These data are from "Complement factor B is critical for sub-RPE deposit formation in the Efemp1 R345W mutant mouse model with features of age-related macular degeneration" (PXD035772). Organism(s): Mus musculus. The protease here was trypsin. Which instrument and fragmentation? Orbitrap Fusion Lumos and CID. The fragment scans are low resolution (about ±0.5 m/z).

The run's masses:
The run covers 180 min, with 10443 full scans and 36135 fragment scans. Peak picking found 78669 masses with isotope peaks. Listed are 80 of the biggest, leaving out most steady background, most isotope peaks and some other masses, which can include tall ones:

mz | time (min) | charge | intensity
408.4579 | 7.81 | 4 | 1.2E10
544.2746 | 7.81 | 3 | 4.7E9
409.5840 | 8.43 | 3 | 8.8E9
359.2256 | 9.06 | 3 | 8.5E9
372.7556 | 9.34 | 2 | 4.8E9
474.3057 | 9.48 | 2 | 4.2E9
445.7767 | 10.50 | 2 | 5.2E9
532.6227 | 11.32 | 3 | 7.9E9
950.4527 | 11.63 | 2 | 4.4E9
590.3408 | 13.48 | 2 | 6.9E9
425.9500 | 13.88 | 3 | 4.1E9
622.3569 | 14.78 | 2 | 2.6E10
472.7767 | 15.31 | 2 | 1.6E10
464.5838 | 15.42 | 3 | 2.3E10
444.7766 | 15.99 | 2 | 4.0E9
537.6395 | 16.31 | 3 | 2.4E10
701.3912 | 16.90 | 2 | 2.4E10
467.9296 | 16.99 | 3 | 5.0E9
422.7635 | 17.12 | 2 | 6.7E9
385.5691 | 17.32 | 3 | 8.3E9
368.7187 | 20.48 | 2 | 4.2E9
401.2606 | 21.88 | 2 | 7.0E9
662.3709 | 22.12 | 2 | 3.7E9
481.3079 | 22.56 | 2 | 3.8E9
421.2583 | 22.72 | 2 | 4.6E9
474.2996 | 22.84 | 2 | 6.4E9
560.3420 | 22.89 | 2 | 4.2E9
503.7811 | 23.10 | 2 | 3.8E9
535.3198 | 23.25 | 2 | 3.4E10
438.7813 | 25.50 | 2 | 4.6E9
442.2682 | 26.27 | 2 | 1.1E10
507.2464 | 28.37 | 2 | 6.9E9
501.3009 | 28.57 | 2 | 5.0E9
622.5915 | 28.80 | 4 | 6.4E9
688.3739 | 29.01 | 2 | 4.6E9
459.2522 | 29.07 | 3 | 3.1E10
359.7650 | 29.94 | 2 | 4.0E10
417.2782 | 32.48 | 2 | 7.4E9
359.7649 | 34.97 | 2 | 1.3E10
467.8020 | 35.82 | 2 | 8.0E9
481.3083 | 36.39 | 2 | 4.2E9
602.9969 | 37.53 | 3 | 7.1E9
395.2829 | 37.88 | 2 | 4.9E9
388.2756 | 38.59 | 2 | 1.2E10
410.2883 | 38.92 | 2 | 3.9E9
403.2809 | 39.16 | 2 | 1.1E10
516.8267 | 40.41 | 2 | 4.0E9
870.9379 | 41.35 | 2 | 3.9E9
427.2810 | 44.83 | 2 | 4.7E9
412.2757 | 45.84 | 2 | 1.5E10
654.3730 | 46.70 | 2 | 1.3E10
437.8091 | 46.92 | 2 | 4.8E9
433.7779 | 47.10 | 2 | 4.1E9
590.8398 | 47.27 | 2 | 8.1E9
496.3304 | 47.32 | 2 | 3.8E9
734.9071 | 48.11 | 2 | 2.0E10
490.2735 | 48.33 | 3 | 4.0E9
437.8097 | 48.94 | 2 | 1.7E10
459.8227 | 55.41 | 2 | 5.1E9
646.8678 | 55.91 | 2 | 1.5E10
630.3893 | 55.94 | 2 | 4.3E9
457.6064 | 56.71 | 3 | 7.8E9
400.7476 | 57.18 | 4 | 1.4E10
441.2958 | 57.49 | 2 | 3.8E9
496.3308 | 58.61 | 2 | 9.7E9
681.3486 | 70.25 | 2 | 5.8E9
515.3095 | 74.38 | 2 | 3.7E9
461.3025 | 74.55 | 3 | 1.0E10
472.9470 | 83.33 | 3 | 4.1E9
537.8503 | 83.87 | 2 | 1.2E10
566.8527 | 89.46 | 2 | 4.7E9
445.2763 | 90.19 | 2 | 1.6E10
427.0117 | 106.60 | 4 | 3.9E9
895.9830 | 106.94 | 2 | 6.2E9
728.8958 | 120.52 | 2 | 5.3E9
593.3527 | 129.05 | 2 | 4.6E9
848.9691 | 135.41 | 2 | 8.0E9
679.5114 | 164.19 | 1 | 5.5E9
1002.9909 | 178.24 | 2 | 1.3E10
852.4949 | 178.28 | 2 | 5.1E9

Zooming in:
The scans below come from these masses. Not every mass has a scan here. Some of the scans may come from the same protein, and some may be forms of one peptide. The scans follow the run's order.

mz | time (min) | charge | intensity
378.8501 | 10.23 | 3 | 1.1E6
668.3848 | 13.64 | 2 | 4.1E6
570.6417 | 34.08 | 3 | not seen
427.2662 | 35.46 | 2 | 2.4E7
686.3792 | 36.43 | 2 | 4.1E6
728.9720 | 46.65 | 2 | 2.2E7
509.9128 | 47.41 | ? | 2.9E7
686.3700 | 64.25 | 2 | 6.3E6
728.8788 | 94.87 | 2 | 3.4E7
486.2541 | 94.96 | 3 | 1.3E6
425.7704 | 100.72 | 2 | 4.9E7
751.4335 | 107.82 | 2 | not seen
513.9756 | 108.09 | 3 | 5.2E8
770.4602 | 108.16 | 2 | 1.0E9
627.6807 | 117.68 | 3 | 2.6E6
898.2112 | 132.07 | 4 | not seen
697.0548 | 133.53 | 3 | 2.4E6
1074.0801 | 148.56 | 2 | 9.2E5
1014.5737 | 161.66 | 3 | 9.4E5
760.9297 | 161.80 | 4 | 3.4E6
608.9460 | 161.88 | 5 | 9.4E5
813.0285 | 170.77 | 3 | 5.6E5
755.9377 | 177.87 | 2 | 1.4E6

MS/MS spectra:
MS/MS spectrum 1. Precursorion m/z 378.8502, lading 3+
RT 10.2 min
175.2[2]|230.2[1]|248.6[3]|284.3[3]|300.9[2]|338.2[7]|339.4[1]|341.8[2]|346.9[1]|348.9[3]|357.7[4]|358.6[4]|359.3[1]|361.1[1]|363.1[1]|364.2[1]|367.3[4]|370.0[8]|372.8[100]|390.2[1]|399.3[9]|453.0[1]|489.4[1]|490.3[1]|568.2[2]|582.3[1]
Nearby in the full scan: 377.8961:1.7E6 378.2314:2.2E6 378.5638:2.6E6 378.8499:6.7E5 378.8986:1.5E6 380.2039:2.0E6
Possible identities: {"(+229.16)-HEAN(+0.98)DYR": "high"}
Source protein: Glial fibrillary acidic protein (Gfap, P03995)
Assignments: 248.6 = b2 2+, 284.3 = b3 2+, 338.2 = y2, 367.3 = b1, 372.8 = precursor-H2O 3+, 399.3 = b5 2+, 568.2 = y4

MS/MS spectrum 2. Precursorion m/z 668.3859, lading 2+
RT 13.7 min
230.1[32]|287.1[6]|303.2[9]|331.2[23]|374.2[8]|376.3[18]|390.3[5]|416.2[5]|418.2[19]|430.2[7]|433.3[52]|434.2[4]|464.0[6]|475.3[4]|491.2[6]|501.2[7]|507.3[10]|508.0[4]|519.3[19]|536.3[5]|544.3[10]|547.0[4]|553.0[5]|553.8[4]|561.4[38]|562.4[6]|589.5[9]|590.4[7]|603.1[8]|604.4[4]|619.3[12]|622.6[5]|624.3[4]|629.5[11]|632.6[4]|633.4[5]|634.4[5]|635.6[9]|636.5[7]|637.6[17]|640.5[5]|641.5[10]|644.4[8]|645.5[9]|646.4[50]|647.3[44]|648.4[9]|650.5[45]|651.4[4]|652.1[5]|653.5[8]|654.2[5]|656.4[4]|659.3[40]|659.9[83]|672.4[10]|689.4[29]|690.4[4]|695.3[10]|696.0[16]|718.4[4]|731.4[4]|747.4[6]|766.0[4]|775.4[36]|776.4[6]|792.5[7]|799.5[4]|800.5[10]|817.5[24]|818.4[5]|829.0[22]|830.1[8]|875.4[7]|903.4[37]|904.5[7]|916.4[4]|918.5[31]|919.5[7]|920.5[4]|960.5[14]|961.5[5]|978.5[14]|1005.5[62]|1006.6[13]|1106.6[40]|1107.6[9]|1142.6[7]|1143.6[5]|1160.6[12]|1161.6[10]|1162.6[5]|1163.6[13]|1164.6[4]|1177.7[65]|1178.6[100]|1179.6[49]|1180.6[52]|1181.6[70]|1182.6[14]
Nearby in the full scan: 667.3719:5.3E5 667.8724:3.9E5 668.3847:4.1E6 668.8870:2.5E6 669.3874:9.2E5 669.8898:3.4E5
Possible identities: {"(+229.16)-TSTQQQGK(+229.16)": "very high"}
Source protein: Erythrocyte membrane protein band 4.1 like 1 (Epb41l1, E9PV14)
Assignments: 303.2 = a1, 331.2 = b1, 376.3 = y1, 390.3 = a2, 416.2 = y2-NH3, 418.2 = b2, 433.3 = y2, 434.2 = y2 iso1, 491.2 = a3, 501.2 = b3-H2O, 519.3 = b3, 544.3 = y3-NH3, 561.4 = y3, 562.4 = y3 iso1, 659.3 = precursor-H2O 2+, 672.4 = y4-NH3, 689.4 = y4, 690.4 = y4 iso1, 747.4 = a5, 775.4 = b5, 776.4 = b5 iso1, 800.5 = y5-NH3, 817.5 = y5, 818.4 = y5 iso1, 903.4 = b6, 904.5 = b6 iso1, 918.5 = y6, 919.5 = y6 iso1, 960.5 = b7, 961.5 = b7 iso1, 1005.5 = y7, 1006.6 = y7 iso1

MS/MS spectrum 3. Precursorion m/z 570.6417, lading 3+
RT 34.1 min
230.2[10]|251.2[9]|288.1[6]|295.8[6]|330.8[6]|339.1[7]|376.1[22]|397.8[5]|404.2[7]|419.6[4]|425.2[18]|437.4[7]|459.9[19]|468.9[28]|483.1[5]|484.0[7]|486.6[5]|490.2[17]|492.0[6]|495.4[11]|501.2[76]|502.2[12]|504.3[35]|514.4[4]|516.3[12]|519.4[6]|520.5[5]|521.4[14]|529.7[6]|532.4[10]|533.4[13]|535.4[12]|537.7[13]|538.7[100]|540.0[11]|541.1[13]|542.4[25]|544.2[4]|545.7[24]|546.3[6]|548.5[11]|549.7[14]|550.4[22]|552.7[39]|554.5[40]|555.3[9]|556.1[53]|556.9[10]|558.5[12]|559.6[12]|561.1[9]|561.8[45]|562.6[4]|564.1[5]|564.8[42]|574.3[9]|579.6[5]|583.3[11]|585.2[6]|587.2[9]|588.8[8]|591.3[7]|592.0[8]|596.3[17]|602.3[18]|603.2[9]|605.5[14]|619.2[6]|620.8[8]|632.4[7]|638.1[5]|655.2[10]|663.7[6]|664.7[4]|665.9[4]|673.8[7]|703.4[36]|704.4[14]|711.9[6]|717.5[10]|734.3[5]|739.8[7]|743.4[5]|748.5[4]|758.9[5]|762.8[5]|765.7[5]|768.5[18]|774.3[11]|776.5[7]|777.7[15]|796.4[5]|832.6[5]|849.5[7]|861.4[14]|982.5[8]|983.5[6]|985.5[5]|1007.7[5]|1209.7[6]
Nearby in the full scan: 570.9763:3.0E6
Possible identities: {"(+229.16)-RGFSTASATTPTAGR": "very high"}
Source protein: Keratin, type II cytoskeletal 75 (Krt75, Q8BGZ7) (or a close relative)
Assignments: 251.2 = y5 2+, 404.2 = y4, 425.2 = b2-H2O or b6 2+, 459.9 = b7-H2O 2+, 468.9 = b7 2+, 495.4 = b8-H2O 2+, 501.2 = y5, 502.2 = y5 iso1, 504.3 = b8 2+, 554.5 = b9 2+, 561.1 = y12 2+, 564.8 = precursor-H2O 3+, 596.3 = b10-H2O 2+, 602.3 = y6, 603.2 = y6 iso1, 605.5 = b10 2+, 703.4 = y7, 768.5 = b14 2+, 774.3 = y8, 849.5 = b6, 861.4 = y9, 1007.7 = b8, 1209.7 = b10

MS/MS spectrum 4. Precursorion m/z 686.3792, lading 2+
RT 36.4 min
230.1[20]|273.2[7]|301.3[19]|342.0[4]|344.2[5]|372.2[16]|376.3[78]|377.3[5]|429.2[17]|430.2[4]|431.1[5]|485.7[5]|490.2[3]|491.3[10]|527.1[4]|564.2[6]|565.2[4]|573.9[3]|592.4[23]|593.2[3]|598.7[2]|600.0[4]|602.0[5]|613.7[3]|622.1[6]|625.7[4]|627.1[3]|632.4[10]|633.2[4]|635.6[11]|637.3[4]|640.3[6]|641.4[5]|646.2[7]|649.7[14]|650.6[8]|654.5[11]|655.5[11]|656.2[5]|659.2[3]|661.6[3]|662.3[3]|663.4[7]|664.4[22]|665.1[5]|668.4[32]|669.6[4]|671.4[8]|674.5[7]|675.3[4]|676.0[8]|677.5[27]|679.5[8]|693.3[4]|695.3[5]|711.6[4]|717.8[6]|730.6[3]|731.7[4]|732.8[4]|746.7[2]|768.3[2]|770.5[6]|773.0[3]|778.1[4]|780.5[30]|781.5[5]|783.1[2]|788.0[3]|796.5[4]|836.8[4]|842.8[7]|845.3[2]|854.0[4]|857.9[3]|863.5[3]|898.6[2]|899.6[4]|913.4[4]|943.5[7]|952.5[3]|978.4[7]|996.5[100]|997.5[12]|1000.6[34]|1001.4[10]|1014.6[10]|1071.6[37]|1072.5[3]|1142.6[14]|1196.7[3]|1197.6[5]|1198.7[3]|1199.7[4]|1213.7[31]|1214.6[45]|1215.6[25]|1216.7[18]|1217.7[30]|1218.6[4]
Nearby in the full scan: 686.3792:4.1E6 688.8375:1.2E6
Possible identities: {"(+229.16)-AAGYTSTDK(+229.16)": "very high"}
Source protein: Erythrocyte membrane protein band 4.1 like 1 (Epb41l1, E9PV14)
Assignments: 273.2 = a1, 301.3 = b1, 344.2 = a2, 372.2 = b2, 376.3 = y1, 377.3 = y1 iso1, 429.2 = b3, 430.2 = b3 iso1, 491.3 = y2, 592.4 = y3 or b4, 677.5 = precursor-H2O 2+, 693.3 = b5, 780.5 = y5, 781.5 = y5 iso1, 863.5 = b7-H2O, 943.5 = y6, 978.4 = b8-H2O, 996.5 = b8, 997.5 = b8 iso1, 1000.6 = y7, 1001.4 = y7 iso1, 1071.6 = y8, 1072.5 = y8 iso1

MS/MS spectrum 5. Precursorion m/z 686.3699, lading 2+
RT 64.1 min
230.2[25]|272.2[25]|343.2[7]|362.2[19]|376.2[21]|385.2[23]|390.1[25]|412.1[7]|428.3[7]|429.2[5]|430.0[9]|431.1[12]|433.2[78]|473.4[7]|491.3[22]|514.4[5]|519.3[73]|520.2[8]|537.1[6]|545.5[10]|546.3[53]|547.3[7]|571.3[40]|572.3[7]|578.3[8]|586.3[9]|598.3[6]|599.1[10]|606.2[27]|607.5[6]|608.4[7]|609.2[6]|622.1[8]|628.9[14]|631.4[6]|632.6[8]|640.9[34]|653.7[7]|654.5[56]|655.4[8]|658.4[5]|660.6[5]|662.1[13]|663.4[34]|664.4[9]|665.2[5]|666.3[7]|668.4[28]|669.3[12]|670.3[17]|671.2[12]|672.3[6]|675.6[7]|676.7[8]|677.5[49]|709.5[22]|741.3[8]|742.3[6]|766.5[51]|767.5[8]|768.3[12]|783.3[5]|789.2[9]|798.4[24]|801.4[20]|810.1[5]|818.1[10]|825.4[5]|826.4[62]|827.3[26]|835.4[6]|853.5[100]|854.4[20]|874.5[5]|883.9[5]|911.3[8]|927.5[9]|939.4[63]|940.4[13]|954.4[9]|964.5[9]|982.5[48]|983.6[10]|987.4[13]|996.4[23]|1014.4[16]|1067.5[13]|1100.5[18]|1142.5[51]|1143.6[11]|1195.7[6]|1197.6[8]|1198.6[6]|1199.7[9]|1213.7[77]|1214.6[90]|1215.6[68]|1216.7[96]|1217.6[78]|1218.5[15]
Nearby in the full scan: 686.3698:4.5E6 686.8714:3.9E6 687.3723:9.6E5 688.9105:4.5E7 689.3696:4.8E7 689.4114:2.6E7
Possible identities: {"(+229.16)-C(+57.02)ESGYIGK(+229.16)": "very high"}
Source protein: Integrin beta-2 (Itgb2, P11835)
Assignments: 362.2 = a1, 376.2 = y1, 390.1 = b1, 433.2 = y2, 519.3 = b2, 520.2 = b2 iso1, 546.3 = y3, 547.3 = y3 iso1, 578.3 = a3, 606.2 = b3, 663.4 = b4, 664.4 = b4 iso1, 677.5 = precursor-H2O 2+, 709.5 = y4, 766.5 = y5, 767.5 = y5 iso1, 798.4 = a5, 826.4 = b5, 827.3 = b5 iso1, 835.4 = y6-H2O, 853.5 = y6, 854.4 = y6 iso1, 939.4 = b6, 940.4 = b6 iso1, 964.5 = y7-H2O, 982.5 = y7, 983.6 = y7 iso1, 996.4 = b7

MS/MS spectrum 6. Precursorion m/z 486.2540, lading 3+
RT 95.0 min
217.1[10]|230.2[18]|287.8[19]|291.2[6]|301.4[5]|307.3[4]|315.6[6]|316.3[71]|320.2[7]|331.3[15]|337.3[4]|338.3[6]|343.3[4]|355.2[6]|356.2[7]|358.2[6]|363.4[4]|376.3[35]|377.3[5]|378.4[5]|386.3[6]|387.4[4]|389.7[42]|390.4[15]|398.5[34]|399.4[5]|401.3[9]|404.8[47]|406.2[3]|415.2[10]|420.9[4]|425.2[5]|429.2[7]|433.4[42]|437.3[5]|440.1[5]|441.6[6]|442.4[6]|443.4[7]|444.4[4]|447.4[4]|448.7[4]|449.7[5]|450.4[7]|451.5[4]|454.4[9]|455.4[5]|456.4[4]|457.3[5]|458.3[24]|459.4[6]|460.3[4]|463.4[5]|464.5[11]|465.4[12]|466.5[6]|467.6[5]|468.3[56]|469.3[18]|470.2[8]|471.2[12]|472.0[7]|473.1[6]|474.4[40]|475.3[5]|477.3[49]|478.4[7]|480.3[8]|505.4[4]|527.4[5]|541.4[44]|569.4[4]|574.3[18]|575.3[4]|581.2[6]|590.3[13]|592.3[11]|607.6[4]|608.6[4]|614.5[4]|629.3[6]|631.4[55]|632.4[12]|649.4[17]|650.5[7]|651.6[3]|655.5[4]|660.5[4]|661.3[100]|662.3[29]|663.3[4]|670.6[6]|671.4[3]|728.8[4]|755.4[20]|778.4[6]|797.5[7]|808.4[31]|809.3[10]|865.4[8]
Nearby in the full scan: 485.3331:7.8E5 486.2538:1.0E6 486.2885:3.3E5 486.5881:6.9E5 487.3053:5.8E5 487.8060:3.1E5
Possible identities: {"(+229.16)-MNDAFGDTK(+229.16)": "very high"}
Source protein: Transcription intermediary factor 1-beta (Trim28, Q62318)
Assignments: 331.3 = b4 2+, 376.3 = y1, 377.3 = y1 iso1, 398.5 = y5 2+, 404.8 = b5 2+, 433.4 = b6 2+, 457.3 = b2-H2O, 458.3 = b2-NH3, 477.3 = y2, 478.4 = y2 iso1, 480.3 = precursor-H2O 3+, 541.4 = b8 2+, 574.3 = y3-H2O, 575.3 = y3-H2O iso1, 590.3 = b3, 592.3 = y3, 649.4 = y4, 650.5 = y4 iso1, 661.3 = b4, 662.3 = b4 iso1, 808.4 = b5, 809.3 = b5 iso1, 865.4 = b6

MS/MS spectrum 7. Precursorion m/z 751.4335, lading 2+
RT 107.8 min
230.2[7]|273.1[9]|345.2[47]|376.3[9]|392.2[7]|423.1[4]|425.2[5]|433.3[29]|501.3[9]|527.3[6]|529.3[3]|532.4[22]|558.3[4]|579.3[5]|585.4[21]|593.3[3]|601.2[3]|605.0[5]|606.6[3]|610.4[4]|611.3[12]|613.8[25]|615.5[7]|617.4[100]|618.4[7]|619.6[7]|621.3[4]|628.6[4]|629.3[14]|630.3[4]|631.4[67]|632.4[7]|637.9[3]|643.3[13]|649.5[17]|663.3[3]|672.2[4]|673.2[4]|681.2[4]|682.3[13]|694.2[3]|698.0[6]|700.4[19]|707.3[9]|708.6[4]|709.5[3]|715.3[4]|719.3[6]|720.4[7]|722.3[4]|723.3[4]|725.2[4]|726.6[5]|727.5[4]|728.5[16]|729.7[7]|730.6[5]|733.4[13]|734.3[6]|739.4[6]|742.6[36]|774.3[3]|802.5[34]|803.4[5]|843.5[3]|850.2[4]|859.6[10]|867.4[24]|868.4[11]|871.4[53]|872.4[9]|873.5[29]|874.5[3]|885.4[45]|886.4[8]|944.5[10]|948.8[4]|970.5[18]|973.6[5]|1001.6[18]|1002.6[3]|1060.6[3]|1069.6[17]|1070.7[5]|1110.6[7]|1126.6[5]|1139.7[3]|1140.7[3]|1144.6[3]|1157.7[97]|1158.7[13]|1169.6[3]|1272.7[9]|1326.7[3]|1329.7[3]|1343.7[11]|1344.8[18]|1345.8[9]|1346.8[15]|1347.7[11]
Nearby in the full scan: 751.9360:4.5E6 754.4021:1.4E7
Possible identities: {"(+229.16)-DPSNLDVVGK(+229.16)": "very high"}
Source protein: Constitutive coactivator of PPAR-gamma-like protein 2 (Fam120c, Q8C3F2)
Assignments: 345.2 = b1, 376.3 = y1, 433.3 = y2, 501.3 = a3, 529.3 = b3, 532.4 = y3, 579.3 = y9 2+, 631.4 = y4, 632.4 = y4 iso1, 643.3 = b4, 728.5 = y5-H2O, 729.7 = y5-H2O iso1, 739.4 = b5-NH3, 742.6 = precursor-H2O 2+, 843.5 = a6, 859.6 = y6, 871.4 = b6, 872.4 = b6 iso1, 970.5 = b7, 973.6 = y7, 1060.6 = y8, 1069.6 = b8, 1070.7 = b8 iso1, 1126.6 = b9, 1139.7 = y9-H2O, 1140.7 = y9-NH3, 1157.7 = y9, 1158.7 = y9 iso1

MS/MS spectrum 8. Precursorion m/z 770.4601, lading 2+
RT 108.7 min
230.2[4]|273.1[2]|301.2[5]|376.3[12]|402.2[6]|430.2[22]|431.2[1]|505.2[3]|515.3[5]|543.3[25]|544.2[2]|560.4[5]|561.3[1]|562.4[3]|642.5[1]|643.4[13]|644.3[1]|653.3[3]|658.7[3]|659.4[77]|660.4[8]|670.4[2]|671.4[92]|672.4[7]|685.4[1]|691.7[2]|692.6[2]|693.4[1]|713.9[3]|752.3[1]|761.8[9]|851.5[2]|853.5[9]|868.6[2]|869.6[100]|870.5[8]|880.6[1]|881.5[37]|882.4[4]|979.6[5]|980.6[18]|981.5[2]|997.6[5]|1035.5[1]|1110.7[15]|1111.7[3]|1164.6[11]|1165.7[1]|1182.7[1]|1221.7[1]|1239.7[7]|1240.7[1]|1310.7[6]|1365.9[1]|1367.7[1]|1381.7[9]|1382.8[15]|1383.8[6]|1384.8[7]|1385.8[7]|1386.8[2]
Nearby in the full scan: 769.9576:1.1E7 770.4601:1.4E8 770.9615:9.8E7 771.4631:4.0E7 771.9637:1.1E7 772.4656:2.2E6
Possible identities: {"(+229.16)-AELQPLPGEK(+229.16)": "very high"}
Source protein: Protein MGARP (Mgarp, Q8VI64)
Assignments: 273.1 = a1, 301.2 = b1, 376.3 = y1, 402.2 = a2, 430.2 = b2, 431.2 = b2 iso1, 505.2 = y2, 515.3 = a3, 543.3 = b3, 562.4 = y3, 643.4 = a4, 653.3 = b4-H2O, 659.4 = y4, 660.4 = y4 iso1, 671.4 = b4, 672.4 = b4 iso1, 851.5 = y6-H2O, 853.5 = a6, 869.6 = y6, 870.5 = y6 iso1, 881.5 = b6, 882.4 = b6 iso1, 979.6 = y7-H2O, 980.6 = y7-NH3, 981.5 = y7-NH3 iso1, 997.6 = y7, 1110.7 = y8, 1111.7 = y8 iso1, 1164.6 = b9, 1165.7 = b9 iso1, 1221.7 = y9-H2O, 1239.7 = y9, 1240.7 = y9 iso1

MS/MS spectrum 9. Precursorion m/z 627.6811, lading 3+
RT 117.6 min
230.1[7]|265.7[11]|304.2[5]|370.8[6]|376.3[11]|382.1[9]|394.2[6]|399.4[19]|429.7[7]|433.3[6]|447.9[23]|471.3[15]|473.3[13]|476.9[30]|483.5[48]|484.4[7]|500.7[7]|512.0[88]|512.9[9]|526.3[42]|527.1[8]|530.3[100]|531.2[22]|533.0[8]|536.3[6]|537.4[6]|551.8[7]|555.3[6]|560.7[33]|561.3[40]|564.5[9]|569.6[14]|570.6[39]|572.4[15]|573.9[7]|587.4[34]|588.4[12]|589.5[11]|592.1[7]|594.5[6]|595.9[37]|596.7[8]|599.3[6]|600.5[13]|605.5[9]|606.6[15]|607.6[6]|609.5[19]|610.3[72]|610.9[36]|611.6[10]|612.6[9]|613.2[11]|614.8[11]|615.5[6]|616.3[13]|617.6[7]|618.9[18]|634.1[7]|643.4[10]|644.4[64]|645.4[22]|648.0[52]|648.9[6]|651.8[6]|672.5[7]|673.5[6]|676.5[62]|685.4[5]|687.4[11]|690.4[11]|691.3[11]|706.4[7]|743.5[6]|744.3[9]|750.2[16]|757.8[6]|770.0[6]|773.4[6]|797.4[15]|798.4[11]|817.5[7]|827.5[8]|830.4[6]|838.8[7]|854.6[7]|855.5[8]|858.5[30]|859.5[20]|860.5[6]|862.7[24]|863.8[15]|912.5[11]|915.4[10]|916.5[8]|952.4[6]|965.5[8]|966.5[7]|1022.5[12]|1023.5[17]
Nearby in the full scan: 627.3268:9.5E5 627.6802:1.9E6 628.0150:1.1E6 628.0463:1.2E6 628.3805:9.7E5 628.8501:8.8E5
Possible identities: {"(+229.16)-GSFGM(+15.99)QVVSVGGPGK(+229.16)": "very high"}
Source protein: Constitutive coactivator of PPAR-gamma-like protein 2 (Fam120c, Q8C3F2)
Assignments: 265.7 = y3 2+, 376.3 = y1, 433.3 = y2, 476.9 = b7 2+, 526.3 = b8 2+, 530.3 = y3, 531.2 = y3 iso1, 560.7 = b9-H2O 2+, 587.4 = y4, 588.4 = y4 iso1, 610.3 = b10-H2O 2+, 644.4 = y5, 645.4 = y5 iso1, 648.0 = b11 2+, 676.5 = b12 2+, 743.5 = y6, 830.4 = y7, 952.4 = b7

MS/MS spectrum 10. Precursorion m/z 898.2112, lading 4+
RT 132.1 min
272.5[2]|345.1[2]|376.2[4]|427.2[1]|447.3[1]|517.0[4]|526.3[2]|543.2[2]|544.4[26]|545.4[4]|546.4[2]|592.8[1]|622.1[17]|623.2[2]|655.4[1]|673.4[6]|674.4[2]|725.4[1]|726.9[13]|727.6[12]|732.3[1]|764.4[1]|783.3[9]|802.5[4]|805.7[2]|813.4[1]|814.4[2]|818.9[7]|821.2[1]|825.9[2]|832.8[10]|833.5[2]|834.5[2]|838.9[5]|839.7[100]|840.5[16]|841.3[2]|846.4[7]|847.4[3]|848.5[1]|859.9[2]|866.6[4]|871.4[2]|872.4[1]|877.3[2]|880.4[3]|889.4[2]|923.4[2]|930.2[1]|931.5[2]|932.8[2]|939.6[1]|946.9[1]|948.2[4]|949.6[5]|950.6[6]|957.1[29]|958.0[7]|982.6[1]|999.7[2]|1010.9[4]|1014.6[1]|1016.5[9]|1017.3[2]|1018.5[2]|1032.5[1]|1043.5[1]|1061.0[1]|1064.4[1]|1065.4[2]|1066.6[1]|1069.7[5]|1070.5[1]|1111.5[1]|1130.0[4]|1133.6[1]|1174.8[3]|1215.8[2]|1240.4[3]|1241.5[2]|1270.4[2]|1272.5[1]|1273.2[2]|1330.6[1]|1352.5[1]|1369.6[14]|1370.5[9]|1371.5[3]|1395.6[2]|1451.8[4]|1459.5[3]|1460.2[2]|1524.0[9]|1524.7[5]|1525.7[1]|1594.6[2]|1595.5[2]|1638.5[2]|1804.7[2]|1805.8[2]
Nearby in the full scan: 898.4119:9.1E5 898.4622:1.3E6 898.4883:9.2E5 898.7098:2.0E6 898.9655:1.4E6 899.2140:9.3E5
Possible identities: {"(+229.16)-EQSTK(+229.16)PIPLPQPPPC(+57.02)EGDNDEEEPAK(+229.16)": "very high"}
Source protein: Rho guanine nucleotide exchange factor 12 (Arhgef12, Q8R4H2)
Assignments: 376.2 = y1, 517.0 = b5 2+, 526.3 = y3-H2O, 544.4 = y3, 545.4 = y3 iso1, 622.1 = b7 2+, 673.4 = y4, 674.4 = y4 iso1, 726.9 = b9 2+, 802.5 = y5, 839.7 = b11 2+, 957.1 = y15 2+, 1069.7 = y17 2+, 1174.8 = y19 2+, 1459.5 = b22 2+, 1524.0 = b23 2+

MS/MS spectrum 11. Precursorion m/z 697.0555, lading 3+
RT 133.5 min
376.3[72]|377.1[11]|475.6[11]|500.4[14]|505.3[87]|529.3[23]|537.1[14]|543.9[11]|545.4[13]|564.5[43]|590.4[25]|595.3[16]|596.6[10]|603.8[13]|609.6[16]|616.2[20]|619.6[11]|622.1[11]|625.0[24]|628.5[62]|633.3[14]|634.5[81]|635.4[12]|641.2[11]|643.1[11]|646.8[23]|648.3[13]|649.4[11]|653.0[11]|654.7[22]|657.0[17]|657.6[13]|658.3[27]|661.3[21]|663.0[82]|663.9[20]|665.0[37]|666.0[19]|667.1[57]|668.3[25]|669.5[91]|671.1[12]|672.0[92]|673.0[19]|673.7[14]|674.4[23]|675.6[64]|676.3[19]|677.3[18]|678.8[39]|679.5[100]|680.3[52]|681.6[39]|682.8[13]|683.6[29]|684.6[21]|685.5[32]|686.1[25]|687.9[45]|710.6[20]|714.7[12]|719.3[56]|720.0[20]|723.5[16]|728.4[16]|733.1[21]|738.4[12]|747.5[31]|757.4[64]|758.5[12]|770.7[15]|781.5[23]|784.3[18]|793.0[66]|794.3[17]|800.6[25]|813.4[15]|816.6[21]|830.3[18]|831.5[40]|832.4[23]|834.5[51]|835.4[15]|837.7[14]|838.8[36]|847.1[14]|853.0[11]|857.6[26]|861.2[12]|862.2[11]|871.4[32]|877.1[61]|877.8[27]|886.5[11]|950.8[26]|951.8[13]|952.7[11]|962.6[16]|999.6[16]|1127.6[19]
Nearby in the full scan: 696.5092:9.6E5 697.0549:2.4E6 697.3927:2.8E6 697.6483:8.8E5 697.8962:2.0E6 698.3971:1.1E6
Possible identities: {"(+229.16)-VTDLVNQQQSLEEK(+229.16)": "very high"}
Source protein: Outer dense fiber protein 2 (Odf2, A3KGV1)
Assignments: 376.3 = y1, 377.1 = y1 iso1, 500.4 = b7 2+, 505.3 = y2, 564.5 = b8 2+, 628.5 = b9 2+, 634.5 = y3, 635.4 = y3 iso1, 663.0 = b10-H2O 2+, 667.1 = y9 2+, 672.0 = b10 2+, 728.4 = b11 2+, 747.5 = y4, 757.4 = b5, 758.5 = b5 iso1, 793.0 = b12 2+, 830.3 = y12 2+, 834.5 = y5, 835.4 = y5 iso1, 857.6 = b13 2+, 871.4 = b6, 962.6 = y6, 999.6 = b7, 1127.6 = b8

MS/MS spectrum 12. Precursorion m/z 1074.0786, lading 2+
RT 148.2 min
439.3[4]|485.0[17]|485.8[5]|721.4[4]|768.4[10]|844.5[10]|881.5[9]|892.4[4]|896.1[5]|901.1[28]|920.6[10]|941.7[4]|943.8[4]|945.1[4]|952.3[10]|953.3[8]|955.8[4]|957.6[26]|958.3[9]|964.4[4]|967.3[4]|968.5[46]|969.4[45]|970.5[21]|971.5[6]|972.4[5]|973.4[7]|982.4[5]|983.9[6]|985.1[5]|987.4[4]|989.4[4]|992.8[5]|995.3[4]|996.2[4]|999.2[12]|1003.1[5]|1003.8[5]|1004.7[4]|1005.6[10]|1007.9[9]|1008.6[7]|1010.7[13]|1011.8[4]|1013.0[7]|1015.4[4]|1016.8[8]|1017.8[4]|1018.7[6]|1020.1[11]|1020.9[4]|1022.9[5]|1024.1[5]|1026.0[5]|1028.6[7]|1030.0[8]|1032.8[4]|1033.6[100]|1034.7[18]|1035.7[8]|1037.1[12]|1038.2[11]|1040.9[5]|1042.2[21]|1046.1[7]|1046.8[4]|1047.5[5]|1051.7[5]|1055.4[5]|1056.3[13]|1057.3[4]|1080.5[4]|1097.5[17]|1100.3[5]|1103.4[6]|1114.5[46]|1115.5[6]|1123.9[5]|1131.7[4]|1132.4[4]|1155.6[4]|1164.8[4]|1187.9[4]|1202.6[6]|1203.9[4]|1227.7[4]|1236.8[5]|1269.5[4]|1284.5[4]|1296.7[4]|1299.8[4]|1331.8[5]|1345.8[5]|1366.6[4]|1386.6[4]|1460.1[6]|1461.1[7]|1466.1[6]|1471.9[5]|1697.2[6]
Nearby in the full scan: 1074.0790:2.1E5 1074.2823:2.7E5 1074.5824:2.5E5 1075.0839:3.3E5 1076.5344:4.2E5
Possible identities: {"(+229.16)-LIQHAQIPPEDSEIITN": "very high"}
Source protein: Syntaxin-binding protein 1 (Stxbp1, O08599)
Assignments: 721.4 = b4, 844.5 = b13 2+, 901.1 = b14 2+, 920.6 = b6 or y8, 957.6 = b15 2+, 1005.6 = a7, 1033.6 = b7, 1034.7 = b7 iso1, 1097.5 = y10-NH3, 1114.5 = y10, 1115.5 = y10 iso1, 1471.9 = b11

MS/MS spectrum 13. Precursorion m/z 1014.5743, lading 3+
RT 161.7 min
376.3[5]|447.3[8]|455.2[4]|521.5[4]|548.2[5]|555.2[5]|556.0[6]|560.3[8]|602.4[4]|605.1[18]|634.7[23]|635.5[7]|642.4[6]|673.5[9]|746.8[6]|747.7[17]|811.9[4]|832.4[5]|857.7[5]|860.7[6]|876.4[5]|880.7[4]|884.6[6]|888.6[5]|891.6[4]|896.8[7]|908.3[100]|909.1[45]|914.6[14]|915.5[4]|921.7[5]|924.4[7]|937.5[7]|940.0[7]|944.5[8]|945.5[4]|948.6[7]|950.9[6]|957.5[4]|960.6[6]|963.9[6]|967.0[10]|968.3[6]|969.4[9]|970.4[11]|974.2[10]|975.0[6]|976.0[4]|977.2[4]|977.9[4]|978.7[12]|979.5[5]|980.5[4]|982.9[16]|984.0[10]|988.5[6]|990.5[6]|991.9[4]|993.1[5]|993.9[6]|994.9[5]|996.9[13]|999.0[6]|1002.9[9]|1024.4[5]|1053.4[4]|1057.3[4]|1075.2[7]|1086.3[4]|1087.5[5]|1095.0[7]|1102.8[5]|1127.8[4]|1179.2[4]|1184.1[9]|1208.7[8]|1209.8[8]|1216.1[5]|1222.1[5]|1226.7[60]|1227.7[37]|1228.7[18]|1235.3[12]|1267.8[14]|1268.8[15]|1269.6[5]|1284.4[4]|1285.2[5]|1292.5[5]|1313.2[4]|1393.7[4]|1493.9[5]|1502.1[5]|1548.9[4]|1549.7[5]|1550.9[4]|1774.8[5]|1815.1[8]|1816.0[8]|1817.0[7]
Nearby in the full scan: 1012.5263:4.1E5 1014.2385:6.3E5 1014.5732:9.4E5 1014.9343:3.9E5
Possible identities: unassigned

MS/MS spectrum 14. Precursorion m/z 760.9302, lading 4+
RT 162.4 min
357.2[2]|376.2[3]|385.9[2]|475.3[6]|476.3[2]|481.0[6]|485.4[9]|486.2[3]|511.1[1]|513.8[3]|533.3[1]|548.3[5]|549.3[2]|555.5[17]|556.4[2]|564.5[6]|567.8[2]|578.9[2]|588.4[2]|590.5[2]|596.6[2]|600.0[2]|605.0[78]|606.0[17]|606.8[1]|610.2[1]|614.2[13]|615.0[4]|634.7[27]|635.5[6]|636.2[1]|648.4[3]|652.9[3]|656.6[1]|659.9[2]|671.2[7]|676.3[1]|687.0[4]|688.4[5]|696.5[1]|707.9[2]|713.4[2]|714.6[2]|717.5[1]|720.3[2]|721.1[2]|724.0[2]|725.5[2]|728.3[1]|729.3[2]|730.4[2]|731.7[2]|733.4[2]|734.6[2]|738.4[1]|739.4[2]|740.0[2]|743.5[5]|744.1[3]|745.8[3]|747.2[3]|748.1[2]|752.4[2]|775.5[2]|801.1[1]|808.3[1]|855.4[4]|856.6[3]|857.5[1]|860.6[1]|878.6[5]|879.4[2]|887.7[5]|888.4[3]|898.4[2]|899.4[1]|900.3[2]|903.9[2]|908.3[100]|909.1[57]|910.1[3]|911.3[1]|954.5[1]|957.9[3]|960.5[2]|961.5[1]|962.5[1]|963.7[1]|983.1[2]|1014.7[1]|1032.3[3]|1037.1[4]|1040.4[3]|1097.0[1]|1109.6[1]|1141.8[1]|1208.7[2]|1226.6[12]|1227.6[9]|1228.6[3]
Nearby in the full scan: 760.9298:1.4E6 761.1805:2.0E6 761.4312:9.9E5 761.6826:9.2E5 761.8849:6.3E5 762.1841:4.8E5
Possible identities: {"(+229.16)-GAAAAAAGQAGTVPPGAPGAPPLPGM(+15.99)AIVK(+229.16)": "high"}
Source protein: Transcription intermediary factor 1-beta (Trim28, Q62318)
Assignments: 376.2 = y1, 475.3 = y2, 476.3 = y2 iso1, 485.4 = b10 2+, 555.5 = b12-H2O 2+, 634.7 = y10 2+, 713.4 = b7, 752.4 = b8-H2O, 908.3 = y17 2+, 960.5 = y7, 961.5 = y7 iso1, 1208.7 = b13-H2O, 1226.6 = b13, 1227.6 = b13 iso1

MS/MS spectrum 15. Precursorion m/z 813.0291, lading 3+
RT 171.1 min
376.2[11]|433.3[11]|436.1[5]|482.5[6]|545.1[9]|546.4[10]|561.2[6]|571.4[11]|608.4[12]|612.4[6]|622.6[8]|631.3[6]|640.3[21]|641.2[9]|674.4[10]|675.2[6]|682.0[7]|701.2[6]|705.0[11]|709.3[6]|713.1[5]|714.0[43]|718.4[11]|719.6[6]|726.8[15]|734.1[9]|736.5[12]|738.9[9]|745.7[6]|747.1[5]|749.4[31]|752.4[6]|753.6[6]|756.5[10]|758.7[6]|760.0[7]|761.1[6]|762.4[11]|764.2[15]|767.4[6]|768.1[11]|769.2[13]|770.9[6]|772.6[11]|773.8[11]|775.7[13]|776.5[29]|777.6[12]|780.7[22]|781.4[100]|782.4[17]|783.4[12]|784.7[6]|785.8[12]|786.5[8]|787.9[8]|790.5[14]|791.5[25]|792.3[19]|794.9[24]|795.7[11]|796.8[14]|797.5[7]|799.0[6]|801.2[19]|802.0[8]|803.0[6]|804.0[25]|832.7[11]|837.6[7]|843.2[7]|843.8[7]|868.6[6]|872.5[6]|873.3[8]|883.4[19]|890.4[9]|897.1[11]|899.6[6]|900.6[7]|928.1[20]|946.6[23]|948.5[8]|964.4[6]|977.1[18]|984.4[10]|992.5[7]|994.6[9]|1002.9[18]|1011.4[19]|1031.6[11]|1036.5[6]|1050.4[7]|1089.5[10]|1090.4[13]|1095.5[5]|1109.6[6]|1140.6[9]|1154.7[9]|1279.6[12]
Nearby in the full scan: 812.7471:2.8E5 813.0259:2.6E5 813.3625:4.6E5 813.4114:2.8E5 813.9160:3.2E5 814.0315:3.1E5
Possible identities: {"(+229.16)-LEVFGDC(+57.02)DNFQDQGFM(+15.99)NR": "high"}
Source protein: Gamma-crystallin N (Crygn, Q8VHL5)
Assignments: 436.1 = y3, 571.4 = b3, 640.3 = y5, 641.2 = y5 iso1, 705.0 = b10-H2O 2+, 714.0 = b10 2+, 718.4 = b4, 719.6 = b4 iso1, 775.7 = b5, 872.5 = b6-H2O, 883.4 = y7, 890.4 = b6, 899.6 = b13 2+, 928.1 = b14 2+, 1011.4 = y8, 1050.4 = b7, 1279.6 = b9

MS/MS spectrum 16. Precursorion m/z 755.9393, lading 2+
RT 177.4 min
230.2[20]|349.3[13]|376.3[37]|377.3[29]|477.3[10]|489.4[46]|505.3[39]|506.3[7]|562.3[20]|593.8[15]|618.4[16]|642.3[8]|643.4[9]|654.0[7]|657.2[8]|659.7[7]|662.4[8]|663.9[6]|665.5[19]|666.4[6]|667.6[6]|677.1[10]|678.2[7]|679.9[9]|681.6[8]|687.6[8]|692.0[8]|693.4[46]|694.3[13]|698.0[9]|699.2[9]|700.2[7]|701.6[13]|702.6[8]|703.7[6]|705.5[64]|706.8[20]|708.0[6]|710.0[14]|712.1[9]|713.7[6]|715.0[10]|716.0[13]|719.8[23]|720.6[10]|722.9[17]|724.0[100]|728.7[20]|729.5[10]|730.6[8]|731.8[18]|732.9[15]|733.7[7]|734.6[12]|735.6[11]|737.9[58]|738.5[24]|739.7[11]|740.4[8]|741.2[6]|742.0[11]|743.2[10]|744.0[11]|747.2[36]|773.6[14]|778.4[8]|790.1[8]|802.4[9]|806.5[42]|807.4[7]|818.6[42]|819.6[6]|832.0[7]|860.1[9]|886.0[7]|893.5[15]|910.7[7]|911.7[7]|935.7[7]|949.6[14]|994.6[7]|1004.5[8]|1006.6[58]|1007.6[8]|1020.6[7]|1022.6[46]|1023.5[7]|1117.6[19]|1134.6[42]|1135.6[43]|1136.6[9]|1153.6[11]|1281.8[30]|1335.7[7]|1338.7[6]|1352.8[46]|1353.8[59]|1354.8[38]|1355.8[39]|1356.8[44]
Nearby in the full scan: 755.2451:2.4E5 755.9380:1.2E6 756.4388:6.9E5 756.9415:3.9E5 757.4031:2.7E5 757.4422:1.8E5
Possible identities: {"(+229.16)-FQGMISELK(+229.16)": "very high"}
Source protein: Collagen alpha-1(XVIII) chain (Col18a1, P39061)
Assignments: 349.3 = a1, 376.3 = y1, 377.3 = b1, 477.3 = a2, 489.4 = y2, 505.3 = b2, 506.3 = b2 iso1, 562.3 = b3, 618.4 = y3, 687.6 = y4-H2O, 693.4 = b4, 694.3 = b4 iso1, 705.5 = y4, 747.2 = precursor-H2O 2+, 778.4 = a5, 806.5 = b5, 807.4 = b5 iso1, 818.6 = y5, 819.6 = y5 iso1, 893.5 = b6, 949.6 = y6, 994.6 = a7, 1004.5 = b7-H2O, 1006.6 = y7, 1007.6 = y7 iso1, 1022.6 = b7, 1023.5 = b7 iso1, 1117.6 = b8-H2O, 1134.6 = y8, 1135.6 = b8, 1136.6 = b8 iso1

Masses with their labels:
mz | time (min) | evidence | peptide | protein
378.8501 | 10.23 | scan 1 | (+229.16)-HEAN(+0.98)DYR | Gfap
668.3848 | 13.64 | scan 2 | (+229.16)-TSTQQQGK(+229.16) | Epb41l1
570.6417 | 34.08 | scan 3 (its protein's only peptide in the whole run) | (+229.16)-RGFSTASATTPTAGR | Krt75 (or a close relative) (rests on one peptide)
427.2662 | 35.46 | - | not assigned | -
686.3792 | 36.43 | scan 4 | (+229.16)-AAGYTSTDK(+229.16) | Epb41l1
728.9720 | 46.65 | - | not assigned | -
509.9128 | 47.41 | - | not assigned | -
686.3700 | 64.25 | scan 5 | (+229.16)-C(+57.02)ESGYIGK(+229.16) | Itgb2
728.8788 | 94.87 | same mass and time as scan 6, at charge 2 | (+229.16)-MNDAFGDTK(+229.16) | Trim28
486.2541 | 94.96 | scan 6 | (+229.16)-MNDAFGDTK(+229.16) | Trim28
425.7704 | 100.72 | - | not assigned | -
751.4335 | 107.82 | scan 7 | (+229.16)-DPSNLDVVGK(+229.16) | Fam120c
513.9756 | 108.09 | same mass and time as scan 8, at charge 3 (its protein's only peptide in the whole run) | (+229.16)-AELQPLPGEK(+229.16) | Mgarp (rests on one peptide)
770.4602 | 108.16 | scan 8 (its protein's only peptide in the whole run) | (+229.16)-AELQPLPGEK(+229.16) | Mgarp (rests on one peptide)
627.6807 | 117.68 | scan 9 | (+229.16)-GSFGM(+15.99)QVVSVGGPGK(+229.16) | Fam120c
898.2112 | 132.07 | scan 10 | (+229.16)-EQSTK(+229.16)PIPLPQPPPC(+57.02)EGDNDEEEPAK(+229.16) | Arhgef12
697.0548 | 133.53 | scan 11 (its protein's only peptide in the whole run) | (+229.16)-VTDLVNQQQSLEEK(+229.16) | Odf2 (rests on one peptide)
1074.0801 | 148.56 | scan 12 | (+229.16)-LIQHAQIPPEDSEIITN | Stxbp1
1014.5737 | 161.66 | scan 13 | not assigned | -
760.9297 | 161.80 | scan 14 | (+229.16)-GAAAAAAGQAGTVPPGAPGAPPLPGM(+15.99)AIVK(+229.16) | Trim28
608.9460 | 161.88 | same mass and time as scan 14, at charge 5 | (+229.16)-GAAAAAAGQAGTVPPGAPGAPPLPGM(+15.99)AIVK(+229.16) | Trim28
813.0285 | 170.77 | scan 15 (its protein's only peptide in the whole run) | (+229.16)-LEVFGDC(+57.02)DNFQDQGFM(+15.99)NR | Crygn (rests on one peptide)
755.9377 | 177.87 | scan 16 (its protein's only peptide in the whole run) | (+229.16)-FQGMISELK(+229.16) | Col18a1 (rests on one peptide)

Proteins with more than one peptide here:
- Scans 2 and 4: 2 peptides of Erythrocyte membrane protein band 4.1 like 1 (Epb41l1, E9PV14). These scans cover residues 624-631 and 659-667 of its 1556 residues.
- Scans 6 and 14: 2 peptides of Transcription intermediary factor 1-beta (Trim28, Q62318). These scans cover residues 525-554 and 796-804 of its 834 residues.
- Scans 7 and 9: 2 peptides of Constitutive coactivator of PPAR-gamma-like protein 2 (Fam120c, Q8C3F2). These scans cover residues 366-375 and 973-987 of its 1091 residues.